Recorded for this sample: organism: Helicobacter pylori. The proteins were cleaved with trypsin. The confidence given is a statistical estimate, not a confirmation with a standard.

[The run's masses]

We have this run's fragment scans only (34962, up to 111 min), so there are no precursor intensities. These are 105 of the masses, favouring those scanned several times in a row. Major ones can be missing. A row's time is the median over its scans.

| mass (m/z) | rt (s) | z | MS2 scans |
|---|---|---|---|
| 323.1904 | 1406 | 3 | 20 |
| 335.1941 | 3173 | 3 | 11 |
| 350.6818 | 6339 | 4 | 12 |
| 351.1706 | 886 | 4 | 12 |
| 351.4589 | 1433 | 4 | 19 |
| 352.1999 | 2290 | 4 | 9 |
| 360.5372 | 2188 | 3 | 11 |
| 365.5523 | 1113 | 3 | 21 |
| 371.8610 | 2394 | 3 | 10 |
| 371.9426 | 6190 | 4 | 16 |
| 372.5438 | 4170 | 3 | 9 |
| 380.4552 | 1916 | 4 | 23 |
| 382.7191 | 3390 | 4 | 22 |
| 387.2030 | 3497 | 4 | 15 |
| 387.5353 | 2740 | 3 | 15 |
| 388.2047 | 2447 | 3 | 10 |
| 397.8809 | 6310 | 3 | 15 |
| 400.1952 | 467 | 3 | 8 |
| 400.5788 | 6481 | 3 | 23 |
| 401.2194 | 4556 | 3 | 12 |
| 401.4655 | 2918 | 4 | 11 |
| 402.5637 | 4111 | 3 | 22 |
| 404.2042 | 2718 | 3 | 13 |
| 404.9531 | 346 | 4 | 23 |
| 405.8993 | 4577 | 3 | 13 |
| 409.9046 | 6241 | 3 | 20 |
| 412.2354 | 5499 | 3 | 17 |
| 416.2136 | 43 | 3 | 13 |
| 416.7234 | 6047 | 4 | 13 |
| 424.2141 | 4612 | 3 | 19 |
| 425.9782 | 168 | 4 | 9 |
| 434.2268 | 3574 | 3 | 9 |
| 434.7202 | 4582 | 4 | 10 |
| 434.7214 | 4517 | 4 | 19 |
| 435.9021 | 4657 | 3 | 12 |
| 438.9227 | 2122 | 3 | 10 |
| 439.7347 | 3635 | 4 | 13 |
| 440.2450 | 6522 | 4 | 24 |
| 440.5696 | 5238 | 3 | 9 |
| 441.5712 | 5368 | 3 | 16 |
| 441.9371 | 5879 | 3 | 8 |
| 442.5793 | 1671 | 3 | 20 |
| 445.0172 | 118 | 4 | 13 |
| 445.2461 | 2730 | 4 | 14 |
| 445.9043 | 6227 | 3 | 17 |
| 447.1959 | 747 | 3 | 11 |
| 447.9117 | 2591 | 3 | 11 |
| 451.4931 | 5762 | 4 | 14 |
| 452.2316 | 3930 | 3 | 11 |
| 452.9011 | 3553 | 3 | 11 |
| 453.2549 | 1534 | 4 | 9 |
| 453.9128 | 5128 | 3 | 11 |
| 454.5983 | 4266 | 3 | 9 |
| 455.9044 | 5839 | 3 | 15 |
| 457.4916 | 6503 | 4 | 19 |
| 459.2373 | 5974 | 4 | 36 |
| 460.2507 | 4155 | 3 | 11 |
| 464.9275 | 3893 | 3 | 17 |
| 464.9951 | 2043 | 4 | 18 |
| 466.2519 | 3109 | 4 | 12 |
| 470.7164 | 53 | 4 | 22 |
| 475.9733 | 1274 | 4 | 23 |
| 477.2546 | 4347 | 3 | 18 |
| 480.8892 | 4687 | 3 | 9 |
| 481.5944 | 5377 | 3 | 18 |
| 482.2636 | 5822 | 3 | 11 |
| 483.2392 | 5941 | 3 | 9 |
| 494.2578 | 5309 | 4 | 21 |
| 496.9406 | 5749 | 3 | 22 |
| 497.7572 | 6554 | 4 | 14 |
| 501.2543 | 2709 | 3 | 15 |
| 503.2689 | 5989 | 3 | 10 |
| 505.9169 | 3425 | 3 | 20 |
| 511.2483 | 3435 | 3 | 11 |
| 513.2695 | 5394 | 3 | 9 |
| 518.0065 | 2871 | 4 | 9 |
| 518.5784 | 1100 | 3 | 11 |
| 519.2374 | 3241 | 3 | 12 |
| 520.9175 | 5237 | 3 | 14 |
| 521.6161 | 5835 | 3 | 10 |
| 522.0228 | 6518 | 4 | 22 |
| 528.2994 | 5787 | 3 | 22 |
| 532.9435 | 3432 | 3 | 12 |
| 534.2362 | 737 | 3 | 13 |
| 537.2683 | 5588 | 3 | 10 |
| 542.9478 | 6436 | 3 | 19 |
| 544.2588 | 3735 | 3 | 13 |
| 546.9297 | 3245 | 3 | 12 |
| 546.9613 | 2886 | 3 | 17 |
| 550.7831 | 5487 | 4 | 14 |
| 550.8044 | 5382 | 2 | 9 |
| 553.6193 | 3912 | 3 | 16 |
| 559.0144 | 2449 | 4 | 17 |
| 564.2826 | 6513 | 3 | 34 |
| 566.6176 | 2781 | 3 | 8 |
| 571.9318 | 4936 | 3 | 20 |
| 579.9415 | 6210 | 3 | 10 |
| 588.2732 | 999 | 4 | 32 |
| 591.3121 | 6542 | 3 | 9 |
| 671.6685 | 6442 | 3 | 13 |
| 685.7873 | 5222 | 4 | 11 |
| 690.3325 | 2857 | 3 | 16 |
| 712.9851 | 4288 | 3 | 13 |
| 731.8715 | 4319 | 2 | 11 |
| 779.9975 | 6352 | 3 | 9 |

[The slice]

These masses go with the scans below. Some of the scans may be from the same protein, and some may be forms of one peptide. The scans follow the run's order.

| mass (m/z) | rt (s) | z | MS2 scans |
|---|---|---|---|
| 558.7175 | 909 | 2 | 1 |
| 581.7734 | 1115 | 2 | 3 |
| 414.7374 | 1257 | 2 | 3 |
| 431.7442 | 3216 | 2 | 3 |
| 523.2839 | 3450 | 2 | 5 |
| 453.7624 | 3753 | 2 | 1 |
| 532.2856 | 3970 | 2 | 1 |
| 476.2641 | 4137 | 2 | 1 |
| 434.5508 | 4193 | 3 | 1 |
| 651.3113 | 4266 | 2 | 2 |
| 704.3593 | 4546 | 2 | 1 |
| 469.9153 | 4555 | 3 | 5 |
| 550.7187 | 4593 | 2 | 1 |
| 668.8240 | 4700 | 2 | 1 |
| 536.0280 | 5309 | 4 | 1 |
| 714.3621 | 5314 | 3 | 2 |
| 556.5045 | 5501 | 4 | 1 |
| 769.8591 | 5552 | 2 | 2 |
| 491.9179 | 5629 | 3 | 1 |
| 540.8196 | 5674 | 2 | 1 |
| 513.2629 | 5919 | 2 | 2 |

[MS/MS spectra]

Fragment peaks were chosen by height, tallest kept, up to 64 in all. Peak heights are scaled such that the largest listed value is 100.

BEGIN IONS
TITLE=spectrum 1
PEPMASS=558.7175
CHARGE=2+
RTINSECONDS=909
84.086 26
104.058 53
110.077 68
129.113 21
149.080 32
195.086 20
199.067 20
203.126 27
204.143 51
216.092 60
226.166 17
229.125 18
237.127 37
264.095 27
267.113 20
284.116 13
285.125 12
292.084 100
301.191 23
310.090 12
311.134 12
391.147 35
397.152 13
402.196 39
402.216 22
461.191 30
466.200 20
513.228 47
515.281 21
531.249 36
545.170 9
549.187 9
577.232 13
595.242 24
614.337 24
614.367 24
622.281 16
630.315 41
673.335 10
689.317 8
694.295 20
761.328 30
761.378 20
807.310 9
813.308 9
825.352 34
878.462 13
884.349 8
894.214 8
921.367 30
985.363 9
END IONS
Peaks accounted for:
y4 466.200
y5 595.242
y6 694.295
y7 825.352
y8 985.363
b2 292.084
y5-H2O 577.232
y6-CH4SO 630.315
What it could be:
* MC[+57.0215]MVEM[+15.9949]DGK (confidence 99%)
Source protein: NADH dehydrogenase (B0X69_08510, A0A4Y4WQZ7)

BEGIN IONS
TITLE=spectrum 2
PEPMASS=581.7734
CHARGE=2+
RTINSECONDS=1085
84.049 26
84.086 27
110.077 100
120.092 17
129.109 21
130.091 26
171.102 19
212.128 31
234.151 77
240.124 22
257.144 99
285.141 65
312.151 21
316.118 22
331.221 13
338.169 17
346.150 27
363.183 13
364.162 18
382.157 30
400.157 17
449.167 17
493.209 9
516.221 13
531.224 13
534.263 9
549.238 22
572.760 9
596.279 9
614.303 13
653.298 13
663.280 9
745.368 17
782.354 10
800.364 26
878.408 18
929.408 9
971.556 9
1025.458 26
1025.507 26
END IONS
Peaks accounted for:
y3 363.183
y8 878.408
y9 1025.458
b3 400.157
b5 614.303
b7 800.364
b8 929.408
y7-H2O 745.368
b3-H2O 382.157
b5-H2O 596.279
b6-H2O 653.298
b7-H2O 782.354
a2 257.144
prec-H2O(2+) 572.760
What it could be:
* HFDTLGEESK (confidence 99%)
Source protein: NADH dehydrogenase (B0X69_08510, A0A4Y4WQZ7)

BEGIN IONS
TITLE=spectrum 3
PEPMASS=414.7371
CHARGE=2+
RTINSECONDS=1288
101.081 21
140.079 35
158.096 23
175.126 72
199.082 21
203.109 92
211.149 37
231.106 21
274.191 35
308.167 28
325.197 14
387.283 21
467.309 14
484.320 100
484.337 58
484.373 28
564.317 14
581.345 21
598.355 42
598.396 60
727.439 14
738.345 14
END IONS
Peaks accounted for:
y2 274.191
y4 484.320
y5 598.355
y5-NH3 581.345
What it could be:
* TENPLVR (confidence 95%)
Source protein: NADH dehydrogenase (B0X69_08510, A0A4Y4WQZ7)

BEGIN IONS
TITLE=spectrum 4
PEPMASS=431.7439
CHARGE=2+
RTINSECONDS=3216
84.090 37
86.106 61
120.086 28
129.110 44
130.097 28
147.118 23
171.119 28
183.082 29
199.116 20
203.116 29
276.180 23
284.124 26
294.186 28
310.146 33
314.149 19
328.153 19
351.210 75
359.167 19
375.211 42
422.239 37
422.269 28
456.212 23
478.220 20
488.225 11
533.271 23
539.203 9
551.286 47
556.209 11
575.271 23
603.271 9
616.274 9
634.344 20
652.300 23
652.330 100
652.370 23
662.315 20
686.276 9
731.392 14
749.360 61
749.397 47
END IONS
Peaks accounted for:
y2 294.186
y3 351.210
y4 422.239
y5 551.286
y6 652.330
y7 749.397
y5-H2O 533.271
int(PTE) 328.153
int(PTEAG) 456.212
What it could be:
* LPTEAGFK (confidence 99%)
Source protein: NADH dehydrogenase (B0X69_08510, A0A4Y4WQZ7)

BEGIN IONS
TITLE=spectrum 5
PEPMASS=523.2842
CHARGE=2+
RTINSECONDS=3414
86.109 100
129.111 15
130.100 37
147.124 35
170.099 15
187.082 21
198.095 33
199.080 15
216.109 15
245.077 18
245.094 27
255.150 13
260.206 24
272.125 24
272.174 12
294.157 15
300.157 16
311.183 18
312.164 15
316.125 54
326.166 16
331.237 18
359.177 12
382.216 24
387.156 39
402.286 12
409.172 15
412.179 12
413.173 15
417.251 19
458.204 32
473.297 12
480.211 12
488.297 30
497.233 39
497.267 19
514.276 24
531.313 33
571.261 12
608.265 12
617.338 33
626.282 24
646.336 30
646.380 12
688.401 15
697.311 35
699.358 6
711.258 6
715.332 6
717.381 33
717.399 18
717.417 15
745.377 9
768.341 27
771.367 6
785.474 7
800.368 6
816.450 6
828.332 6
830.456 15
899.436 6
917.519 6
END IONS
Peaks accounted for:
y3 331.237
y5 531.313
y6 646.336
y7 717.381
y8 830.456
b7 715.332
b9 899.436
y7-H2O 699.358
b4-H2O 382.216
b5-H2O 497.233
b6-H2O 626.282
b7-H2O 697.311
b8-H2O 768.341
prec-H2O(2+) 514.276
int(EAA) 272.125
int(IAD) 300.157
What it could be:
* QSIADEAALK (confidence 99%)
Source protein: a variant or close relative of NADH dehydrogenase (B0X69_08510, A0A4Y4WQZ7)

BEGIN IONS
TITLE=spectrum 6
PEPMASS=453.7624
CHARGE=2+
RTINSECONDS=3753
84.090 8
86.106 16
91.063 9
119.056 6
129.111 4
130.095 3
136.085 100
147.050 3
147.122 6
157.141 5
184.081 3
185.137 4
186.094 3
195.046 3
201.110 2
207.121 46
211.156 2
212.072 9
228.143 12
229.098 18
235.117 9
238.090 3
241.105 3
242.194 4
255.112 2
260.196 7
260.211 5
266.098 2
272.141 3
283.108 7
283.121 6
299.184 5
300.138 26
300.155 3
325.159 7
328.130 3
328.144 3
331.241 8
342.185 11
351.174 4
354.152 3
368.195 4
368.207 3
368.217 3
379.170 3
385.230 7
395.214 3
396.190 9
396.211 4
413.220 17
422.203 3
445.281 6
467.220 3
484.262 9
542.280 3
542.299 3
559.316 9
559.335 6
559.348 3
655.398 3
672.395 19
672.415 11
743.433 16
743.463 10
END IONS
Peaks accounted for:
y2 260.196
y3 331.241
y4 445.281
y5 559.316
y6 672.395
y7 743.433
y5-NH3 542.299
What it could be:
* YAINNALK (confidence 90%)
Source protein: NADH dehydrogenase (B0X69_08510, A0A4Y4WQZ7)

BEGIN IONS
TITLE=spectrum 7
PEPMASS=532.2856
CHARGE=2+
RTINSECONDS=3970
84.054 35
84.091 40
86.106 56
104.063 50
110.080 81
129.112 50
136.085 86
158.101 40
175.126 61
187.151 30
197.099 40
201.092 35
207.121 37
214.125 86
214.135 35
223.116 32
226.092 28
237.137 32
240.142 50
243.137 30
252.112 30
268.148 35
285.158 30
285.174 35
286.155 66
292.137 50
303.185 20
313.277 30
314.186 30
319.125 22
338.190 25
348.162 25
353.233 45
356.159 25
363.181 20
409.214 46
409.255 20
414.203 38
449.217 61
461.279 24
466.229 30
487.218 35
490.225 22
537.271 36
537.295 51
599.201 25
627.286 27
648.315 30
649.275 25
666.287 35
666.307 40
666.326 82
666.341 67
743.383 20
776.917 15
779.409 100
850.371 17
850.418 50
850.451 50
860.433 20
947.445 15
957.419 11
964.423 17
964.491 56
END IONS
Peaks accounted for:
y2 303.185
y5 666.326
y6 779.409
y7 850.451
y8 964.491
b3 285.158
y2-NH3 286.155
y3-NH3 449.217
y5-H2O 648.315
b7-H2O 743.383
What it could be:
* VNALEAYQR (confidence 99%)
Source protein: Phosphomannomutase/phosphoglucomutase (F7209_05190, A0ABD6HJ45)

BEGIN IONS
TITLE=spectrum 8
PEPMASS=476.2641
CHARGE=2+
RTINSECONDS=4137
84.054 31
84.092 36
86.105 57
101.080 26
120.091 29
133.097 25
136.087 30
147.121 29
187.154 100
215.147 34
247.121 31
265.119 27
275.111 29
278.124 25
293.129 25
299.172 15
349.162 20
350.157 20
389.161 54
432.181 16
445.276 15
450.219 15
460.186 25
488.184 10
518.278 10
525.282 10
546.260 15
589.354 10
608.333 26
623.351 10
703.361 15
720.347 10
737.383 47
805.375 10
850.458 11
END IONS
Peaks accounted for:
y4 445.276
y5 608.333
y6 737.383
y7 850.458
y6-NH3 720.347
What it could be:
* TLEYNALK (confidence 85%)
Source protein: Uncharacterized protein (EC547_04765, A0AB37UZQ8)

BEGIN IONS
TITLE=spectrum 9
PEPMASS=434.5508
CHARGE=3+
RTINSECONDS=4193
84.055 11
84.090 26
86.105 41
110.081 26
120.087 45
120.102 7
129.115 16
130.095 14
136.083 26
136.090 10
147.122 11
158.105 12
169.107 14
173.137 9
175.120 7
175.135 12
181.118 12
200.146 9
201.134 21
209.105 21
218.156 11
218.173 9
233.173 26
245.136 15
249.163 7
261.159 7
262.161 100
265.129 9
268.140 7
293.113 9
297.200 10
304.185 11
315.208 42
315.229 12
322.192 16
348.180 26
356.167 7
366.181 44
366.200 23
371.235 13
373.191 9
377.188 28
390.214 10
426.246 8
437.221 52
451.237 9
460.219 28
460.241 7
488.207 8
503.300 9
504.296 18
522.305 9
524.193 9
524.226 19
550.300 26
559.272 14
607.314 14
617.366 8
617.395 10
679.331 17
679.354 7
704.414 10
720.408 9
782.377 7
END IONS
Peaks accounted for:
y1 175.120
y3 377.188
y4 524.226
b3 366.181
b4 437.221
b5 550.300
b6 679.331
y8-NH3(2+) 460.219
a5 522.305
immonium R 129.115
What it could be:
* DIHALEVM[+15.9949]DSR (confidence 98%)
Source protein: Enolase (eno, P48285)

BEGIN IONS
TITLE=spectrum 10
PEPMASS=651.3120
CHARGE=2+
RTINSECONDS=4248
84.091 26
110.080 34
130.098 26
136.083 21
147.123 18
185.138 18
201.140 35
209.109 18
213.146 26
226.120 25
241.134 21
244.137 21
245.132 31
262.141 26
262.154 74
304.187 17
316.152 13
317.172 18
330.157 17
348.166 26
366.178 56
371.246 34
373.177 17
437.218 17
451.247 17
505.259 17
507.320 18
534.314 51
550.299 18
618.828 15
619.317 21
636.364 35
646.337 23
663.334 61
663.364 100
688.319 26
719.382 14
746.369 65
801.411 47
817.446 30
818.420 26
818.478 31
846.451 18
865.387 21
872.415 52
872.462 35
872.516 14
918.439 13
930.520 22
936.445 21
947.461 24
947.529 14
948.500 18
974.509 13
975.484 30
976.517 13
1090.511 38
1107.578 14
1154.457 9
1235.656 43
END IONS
The same neutral mass as scan 9, at another charge. The peaks in common include that scan's b3, b4 and b5.
Peaks accounted for:
y2 262.154
y8 936.445
b3 366.178
b4 437.218
b5 550.299
y2-H2O 244.137
y7-CH4SO 801.411
y8-H2O 918.439
b3-H2O 348.166
prec-CH4SO(2+) 619.317
What it could be:
* DIHALEVM[+15.9949]DSR (confidence 90%)
Source protein: Enolase (eno, P48285)

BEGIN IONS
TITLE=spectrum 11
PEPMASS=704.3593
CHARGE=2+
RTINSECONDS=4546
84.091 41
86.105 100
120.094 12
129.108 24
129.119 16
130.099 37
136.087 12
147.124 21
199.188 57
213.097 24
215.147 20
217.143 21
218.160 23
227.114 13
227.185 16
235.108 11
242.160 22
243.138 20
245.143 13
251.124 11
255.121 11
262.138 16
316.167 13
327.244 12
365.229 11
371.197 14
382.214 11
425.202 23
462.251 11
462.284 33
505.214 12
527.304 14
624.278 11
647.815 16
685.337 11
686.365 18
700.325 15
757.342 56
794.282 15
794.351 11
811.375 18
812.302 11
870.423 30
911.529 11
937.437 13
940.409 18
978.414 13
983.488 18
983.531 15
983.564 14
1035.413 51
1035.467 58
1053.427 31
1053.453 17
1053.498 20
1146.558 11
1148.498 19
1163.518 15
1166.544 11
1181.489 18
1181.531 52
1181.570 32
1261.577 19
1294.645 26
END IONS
Peaks accounted for:
y2 262.138
y3 425.202
y7 940.409
y8 1053.498
y10 1181.531
y11 1294.645
y11(2+) 647.815
b9 983.531
b10 1146.558
y8-H2O 1035.467
y10-H2O 1163.518
What it could be:
* IIGALERDDYDK (confidence 98%)
Source protein: Chaperone protein ClpB (RGC53_04475, A0AAW8XIA8)

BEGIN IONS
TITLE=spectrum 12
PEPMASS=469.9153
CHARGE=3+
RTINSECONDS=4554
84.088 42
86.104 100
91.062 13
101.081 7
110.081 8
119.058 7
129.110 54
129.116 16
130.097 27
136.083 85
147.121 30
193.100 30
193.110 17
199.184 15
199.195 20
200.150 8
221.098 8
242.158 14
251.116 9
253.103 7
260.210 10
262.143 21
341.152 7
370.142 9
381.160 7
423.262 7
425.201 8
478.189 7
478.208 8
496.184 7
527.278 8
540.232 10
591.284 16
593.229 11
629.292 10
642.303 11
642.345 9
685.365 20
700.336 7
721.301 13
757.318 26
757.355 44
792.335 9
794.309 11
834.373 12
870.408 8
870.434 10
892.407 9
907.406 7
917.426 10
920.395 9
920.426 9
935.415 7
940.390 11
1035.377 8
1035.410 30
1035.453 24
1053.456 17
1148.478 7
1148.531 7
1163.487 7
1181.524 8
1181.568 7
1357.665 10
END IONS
Same neutral mass as scan 11, at another charge and at about the same time. Recurring here: scan 11's y2, y3, y7 and y10.
Peaks accounted for:
y2 262.143
y3 425.201
y4 540.232
y7 940.390
y10 1181.524
y10(2+) 591.284
a2 199.184
What it could be:
* IIGALERDDYDK (confidence 90%)
Source protein: Chaperone protein ClpB (RGC53_04475, A0AAW8XIA8)

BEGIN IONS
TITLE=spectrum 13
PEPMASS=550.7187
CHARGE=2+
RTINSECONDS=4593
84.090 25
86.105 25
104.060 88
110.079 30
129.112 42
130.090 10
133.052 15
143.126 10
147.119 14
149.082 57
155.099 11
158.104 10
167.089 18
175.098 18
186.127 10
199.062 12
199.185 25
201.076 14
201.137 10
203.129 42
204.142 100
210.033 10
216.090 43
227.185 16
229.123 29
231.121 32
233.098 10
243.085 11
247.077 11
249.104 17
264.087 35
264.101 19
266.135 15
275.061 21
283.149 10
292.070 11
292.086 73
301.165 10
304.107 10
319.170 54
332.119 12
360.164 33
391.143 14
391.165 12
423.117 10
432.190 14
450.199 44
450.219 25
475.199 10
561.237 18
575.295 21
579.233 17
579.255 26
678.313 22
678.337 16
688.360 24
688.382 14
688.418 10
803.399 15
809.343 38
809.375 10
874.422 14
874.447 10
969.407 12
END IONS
Relative to scan 1, this peptide measures about 16.00 Da lighter. Moved by the same mass: that scan's y4 to 450.199, y5 to 579.255, y6 to 678.313, y7 to 809.343.
Peaks accounted for:
y4 450.199
y5 579.255
y6 678.313
y7 809.343
b3 423.117
y4-H2O 432.190
y5-H2O 561.237
a2 264.087
What it could be:
* MC[+57.0215]MVEMDGK (confidence 90%)
Source protein: NADH dehydrogenase (B0X69_08510, A0A4Y4WQZ7)

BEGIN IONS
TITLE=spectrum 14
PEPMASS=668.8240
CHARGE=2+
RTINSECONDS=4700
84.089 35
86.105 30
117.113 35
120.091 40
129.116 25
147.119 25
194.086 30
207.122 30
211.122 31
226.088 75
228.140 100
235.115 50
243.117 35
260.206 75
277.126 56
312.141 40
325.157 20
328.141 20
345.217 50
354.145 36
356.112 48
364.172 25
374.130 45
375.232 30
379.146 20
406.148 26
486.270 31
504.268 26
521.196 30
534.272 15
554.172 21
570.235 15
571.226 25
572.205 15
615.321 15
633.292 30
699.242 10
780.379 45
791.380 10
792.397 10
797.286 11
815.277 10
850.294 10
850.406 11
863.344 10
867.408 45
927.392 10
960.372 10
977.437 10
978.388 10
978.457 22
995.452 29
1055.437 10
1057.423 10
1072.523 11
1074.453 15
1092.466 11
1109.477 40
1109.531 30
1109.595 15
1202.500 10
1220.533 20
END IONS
Peaks accounted for:
y4 504.268
y6 780.379
y7 867.408
y8 995.452
y9 1109.531
y8-NH3 978.457
y9-NH3 1092.466
y10-NH3 1220.533
What it could be:
* VQNQSFEEDLK (confidence 90%)
Source protein: O-antigen ligase family protein (DB721_04875, A0A7Z6X6W9)

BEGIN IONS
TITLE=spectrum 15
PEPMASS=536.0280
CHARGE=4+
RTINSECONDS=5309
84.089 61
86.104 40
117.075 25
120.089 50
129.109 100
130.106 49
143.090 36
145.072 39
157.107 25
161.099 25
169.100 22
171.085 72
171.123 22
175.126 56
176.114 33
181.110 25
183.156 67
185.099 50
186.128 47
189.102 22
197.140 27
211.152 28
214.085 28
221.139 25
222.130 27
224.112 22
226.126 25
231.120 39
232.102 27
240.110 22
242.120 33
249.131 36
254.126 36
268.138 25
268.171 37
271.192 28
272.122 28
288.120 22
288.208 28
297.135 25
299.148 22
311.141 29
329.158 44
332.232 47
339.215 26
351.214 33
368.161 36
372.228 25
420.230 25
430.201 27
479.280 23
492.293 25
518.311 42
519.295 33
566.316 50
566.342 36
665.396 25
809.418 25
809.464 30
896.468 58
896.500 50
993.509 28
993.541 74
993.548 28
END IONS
Peaks accounted for:
y3 332.232
y5 566.342
y6 665.396
y8 809.464
y9 896.468
y10 993.541
b5 430.201
b3-H2O 214.085
What it could be:
* SGSTPLGASTSTTPSGSVSFGKK (confidence 90%)
Source protein: Pyruvate ferredoxin oxidoreductase (DD776_06115, A0A0L0Q4W7)

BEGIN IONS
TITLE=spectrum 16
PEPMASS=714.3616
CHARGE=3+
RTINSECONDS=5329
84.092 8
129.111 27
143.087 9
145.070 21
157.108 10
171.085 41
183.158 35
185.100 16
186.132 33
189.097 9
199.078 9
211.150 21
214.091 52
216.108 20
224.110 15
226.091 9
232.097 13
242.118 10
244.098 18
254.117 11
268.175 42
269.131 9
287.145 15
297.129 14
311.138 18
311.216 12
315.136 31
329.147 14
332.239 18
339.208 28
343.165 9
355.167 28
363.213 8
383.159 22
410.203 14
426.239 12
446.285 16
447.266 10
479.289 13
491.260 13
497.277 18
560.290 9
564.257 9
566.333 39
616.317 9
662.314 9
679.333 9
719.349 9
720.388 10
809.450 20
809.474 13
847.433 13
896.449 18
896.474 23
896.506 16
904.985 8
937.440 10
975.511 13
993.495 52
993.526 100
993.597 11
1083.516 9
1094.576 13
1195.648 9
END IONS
The same neutral mass as scan 15, at another charge and at about the same time. Shared peaks include that scan's y5, y8, y9 and y10.
Peaks accounted for:
y4 479.289
y5 566.333
y8 809.450
y9 896.474
y10 993.526
y10(2+) 497.277
y11 1094.576
y12 1195.648
y19(2+) 904.985
b3 232.097
y10-H2O 975.511
y18-H2O(2+) 847.433
y19-NH3(2+) 896.449
int(PSGS) 329.147
int(PLGAS) 426.239
What it could be:
* SGSTPLGASTSTTPSGSVSFGKK (confidence 90%)
Source protein: Pyruvate ferredoxin oxidoreductase (DD776_06115, A0A0L0Q4W7)

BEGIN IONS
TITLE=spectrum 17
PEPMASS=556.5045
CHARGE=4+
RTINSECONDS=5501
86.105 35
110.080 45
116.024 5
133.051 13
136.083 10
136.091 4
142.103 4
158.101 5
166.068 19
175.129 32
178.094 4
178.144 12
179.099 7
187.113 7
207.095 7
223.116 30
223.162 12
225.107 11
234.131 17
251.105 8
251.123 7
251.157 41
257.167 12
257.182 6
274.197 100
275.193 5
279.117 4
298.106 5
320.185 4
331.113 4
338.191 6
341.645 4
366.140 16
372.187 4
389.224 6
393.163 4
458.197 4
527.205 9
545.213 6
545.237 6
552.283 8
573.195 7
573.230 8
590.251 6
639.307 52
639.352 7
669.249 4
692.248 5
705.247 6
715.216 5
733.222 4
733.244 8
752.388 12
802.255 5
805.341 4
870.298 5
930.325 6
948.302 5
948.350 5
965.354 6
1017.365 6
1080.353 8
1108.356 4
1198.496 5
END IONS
Peaks accounted for:
y4 552.283
y5 639.307
y6 752.388
b11 1198.496
y3-NH3 372.187
b7-H2O 805.341
b8-H2O 965.354
What it could be:
* IHSTC[+57.0215]SHC[+57.0215]SAGC[+57.0215]LISYDVR (confidence 60%)
Source protein: NADH dehydrogenase (B0X69_08510, A0A4Y4WQZ7), if the peptide is right

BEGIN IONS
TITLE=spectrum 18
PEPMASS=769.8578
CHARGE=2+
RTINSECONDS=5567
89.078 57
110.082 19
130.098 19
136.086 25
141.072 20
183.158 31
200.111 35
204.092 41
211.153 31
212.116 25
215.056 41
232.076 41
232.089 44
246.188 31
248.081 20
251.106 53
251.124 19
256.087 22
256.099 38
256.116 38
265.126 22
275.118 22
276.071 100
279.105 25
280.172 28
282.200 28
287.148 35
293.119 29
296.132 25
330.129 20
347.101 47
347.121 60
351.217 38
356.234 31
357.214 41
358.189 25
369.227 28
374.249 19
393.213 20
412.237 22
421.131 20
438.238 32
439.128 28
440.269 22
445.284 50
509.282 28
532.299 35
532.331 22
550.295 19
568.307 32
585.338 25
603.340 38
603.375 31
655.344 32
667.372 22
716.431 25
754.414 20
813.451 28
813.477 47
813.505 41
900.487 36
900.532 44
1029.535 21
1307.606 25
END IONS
Peaks accounted for:
y4 445.284
y5 532.299
y6 603.340
y7 716.431
y8 813.477
y9 900.532
b2 232.076
b3 347.101
y3-NH3 357.214
y6-H2O 585.338
What it could be:
* AC[+57.0215]DYESPIASAQVK (confidence 99%)
Source protein: 3-phosphoshikimate 1-carboxyvinyltransferase (aroA, A0AAE7P5K7)

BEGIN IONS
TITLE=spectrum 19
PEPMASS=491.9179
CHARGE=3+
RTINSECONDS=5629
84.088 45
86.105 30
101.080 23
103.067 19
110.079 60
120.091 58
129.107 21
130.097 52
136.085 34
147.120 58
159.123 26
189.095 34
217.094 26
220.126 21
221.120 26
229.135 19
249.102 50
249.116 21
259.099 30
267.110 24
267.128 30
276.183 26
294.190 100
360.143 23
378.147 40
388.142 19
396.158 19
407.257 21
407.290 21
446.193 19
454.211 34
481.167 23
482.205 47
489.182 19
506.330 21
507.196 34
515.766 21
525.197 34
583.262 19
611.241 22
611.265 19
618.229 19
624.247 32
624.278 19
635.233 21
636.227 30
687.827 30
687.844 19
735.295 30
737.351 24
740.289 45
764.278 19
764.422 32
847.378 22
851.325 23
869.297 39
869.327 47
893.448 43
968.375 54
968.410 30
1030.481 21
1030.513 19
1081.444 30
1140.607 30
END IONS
Peaks accounted for:
y3 407.257
y4 506.330
y6 764.422
y7 893.448
y8 1030.513
y8(2+) 515.766
y11(2+) 687.827
b8 968.410
What it could be:
* VSEQHEEEVLFK (confidence 60%)
Source protein: Ferritin (BB432_03025, A0A0J8H1R0), if the peptide is right

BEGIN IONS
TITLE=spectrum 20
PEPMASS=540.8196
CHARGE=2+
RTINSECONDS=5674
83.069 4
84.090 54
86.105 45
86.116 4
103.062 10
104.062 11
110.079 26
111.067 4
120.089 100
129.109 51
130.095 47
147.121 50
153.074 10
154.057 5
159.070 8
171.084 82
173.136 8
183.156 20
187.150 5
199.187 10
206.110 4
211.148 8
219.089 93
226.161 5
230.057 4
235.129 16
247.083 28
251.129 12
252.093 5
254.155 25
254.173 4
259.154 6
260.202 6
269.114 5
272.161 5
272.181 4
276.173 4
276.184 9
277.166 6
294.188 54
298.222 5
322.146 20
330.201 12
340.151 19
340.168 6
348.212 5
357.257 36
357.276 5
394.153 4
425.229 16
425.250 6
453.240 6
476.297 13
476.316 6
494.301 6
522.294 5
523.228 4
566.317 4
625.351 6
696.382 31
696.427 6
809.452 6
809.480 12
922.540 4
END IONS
Peaks accounted for:
y3 357.257
y4 494.301
y5 625.351
y6 696.382
y7 809.480
y8 922.540
b3 272.161
y4-H2O 476.297
What it could be:
* ASLIAMHPIK (confidence 90%)
Source protein: NADH dehydrogenase (B0X69_08510, A0A4Y4WQZ7)

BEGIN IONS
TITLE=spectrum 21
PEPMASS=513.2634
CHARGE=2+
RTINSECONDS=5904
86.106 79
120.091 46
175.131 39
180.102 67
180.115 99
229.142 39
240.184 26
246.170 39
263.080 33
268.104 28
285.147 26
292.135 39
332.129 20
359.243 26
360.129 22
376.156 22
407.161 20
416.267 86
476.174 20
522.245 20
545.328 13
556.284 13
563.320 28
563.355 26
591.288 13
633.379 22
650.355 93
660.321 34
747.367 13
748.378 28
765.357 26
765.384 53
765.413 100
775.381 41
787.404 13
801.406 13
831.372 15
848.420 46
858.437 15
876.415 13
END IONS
Peaks accounted for:
y3 359.243
y4 416.267
y5 563.320
y6 650.355
y7 765.384
b3 376.156
y7-H2O 747.367
y8-CH4SO 848.420
What it could be:
* LM[+15.9949]DSFGIAR (confidence 99%)
Source protein: Chaperone protein ClpB (RGC53_04475, A0AAW8XIA8)

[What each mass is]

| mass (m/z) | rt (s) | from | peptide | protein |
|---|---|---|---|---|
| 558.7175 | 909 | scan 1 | MC[+57.0215]MVEM[+15.9949]DGK | NADH dehydrogenase (A0A4Y4WQZ7) |
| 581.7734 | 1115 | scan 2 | HFDTLGEESK | NADH dehydrogenase (A0A4Y4WQZ7) |
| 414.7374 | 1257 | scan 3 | TENPLVR | NADH dehydrogenase (A0A4Y4WQZ7) |
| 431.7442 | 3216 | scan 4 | LPTEAGFK | NADH dehydrogenase (A0A4Y4WQZ7) |
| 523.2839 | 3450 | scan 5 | QSIADEAALK | a variant or close relative of NADH dehydrogenase (A0A4Y4WQZ7) |
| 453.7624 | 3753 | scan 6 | YAINNALK | NADH dehydrogenase (A0A4Y4WQZ7) |
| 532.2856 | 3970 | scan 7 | VNALEAYQR | Phosphomannomutase/phosphoglucomutase (A0ABD6HJ45) |
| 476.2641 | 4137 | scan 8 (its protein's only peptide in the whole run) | TLEYNALK | Uncharacterized protein (A0AB37UZQ8) (rests on one peptide) |
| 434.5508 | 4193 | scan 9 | DIHALEVM[+15.9949]DSR | eno |
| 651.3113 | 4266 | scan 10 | DIHALEVM[+15.9949]DSR | eno |
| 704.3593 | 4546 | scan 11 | IIGALERDDYDK | Chaperone protein ClpB (A0AAW8XIA8) |
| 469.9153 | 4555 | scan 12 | IIGALERDDYDK | Chaperone protein ClpB (A0AAW8XIA8) |
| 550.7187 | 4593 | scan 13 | MC[+57.0215]MVEMDGK | NADH dehydrogenase (A0A4Y4WQZ7) |
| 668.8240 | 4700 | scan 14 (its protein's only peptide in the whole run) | VQNQSFEEDLK | O-antigen ligase family protein (A0A7Z6X6W9) (rests on one peptide) |
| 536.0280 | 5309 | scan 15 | SGSTPLGASTSTTPSGSVSFGKK | Pyruvate ferredoxin oxidoreductase (A0A0L0Q4W7) |
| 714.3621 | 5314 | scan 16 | SGSTPLGASTSTTPSGSVSFGKK | Pyruvate ferredoxin oxidoreductase (A0A0L0Q4W7) |
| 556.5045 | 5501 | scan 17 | IHSTC[+57.0215]SHC[+57.0215]SAGC[+57.0215]LISYDVR (uncertain) | NADH dehydrogenase (A0A4Y4WQZ7), if the peptide is right |
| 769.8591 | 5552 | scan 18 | AC[+57.0215]DYESPIASAQVK | aroA |
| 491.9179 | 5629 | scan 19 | VSEQHEEEVLFK (uncertain) | Ferritin (A0A0J8H1R0), if the peptide is right |
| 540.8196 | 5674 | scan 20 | ASLIAMHPIK | NADH dehydrogenase (A0A4Y4WQZ7) |
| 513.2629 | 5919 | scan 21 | LM[+15.9949]DSFGIAR | Chaperone protein ClpB (A0AAW8XIA8) |

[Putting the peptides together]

- Scans 1, 2, 3, 4, 5, 6, 13 and 20: 7 peptides of NADH dehydrogenase (B0X69_08510, A0A4Y4WQZ7) or of its close relatives. Scan 17 may belong here too.
- Scans 11, 12 and 21: 2 peptides of Chaperone protein ClpB (RGC53_04475, A0AAW8XIA8). These scans cover residues 45-56 and 120-128 of its 741 residues.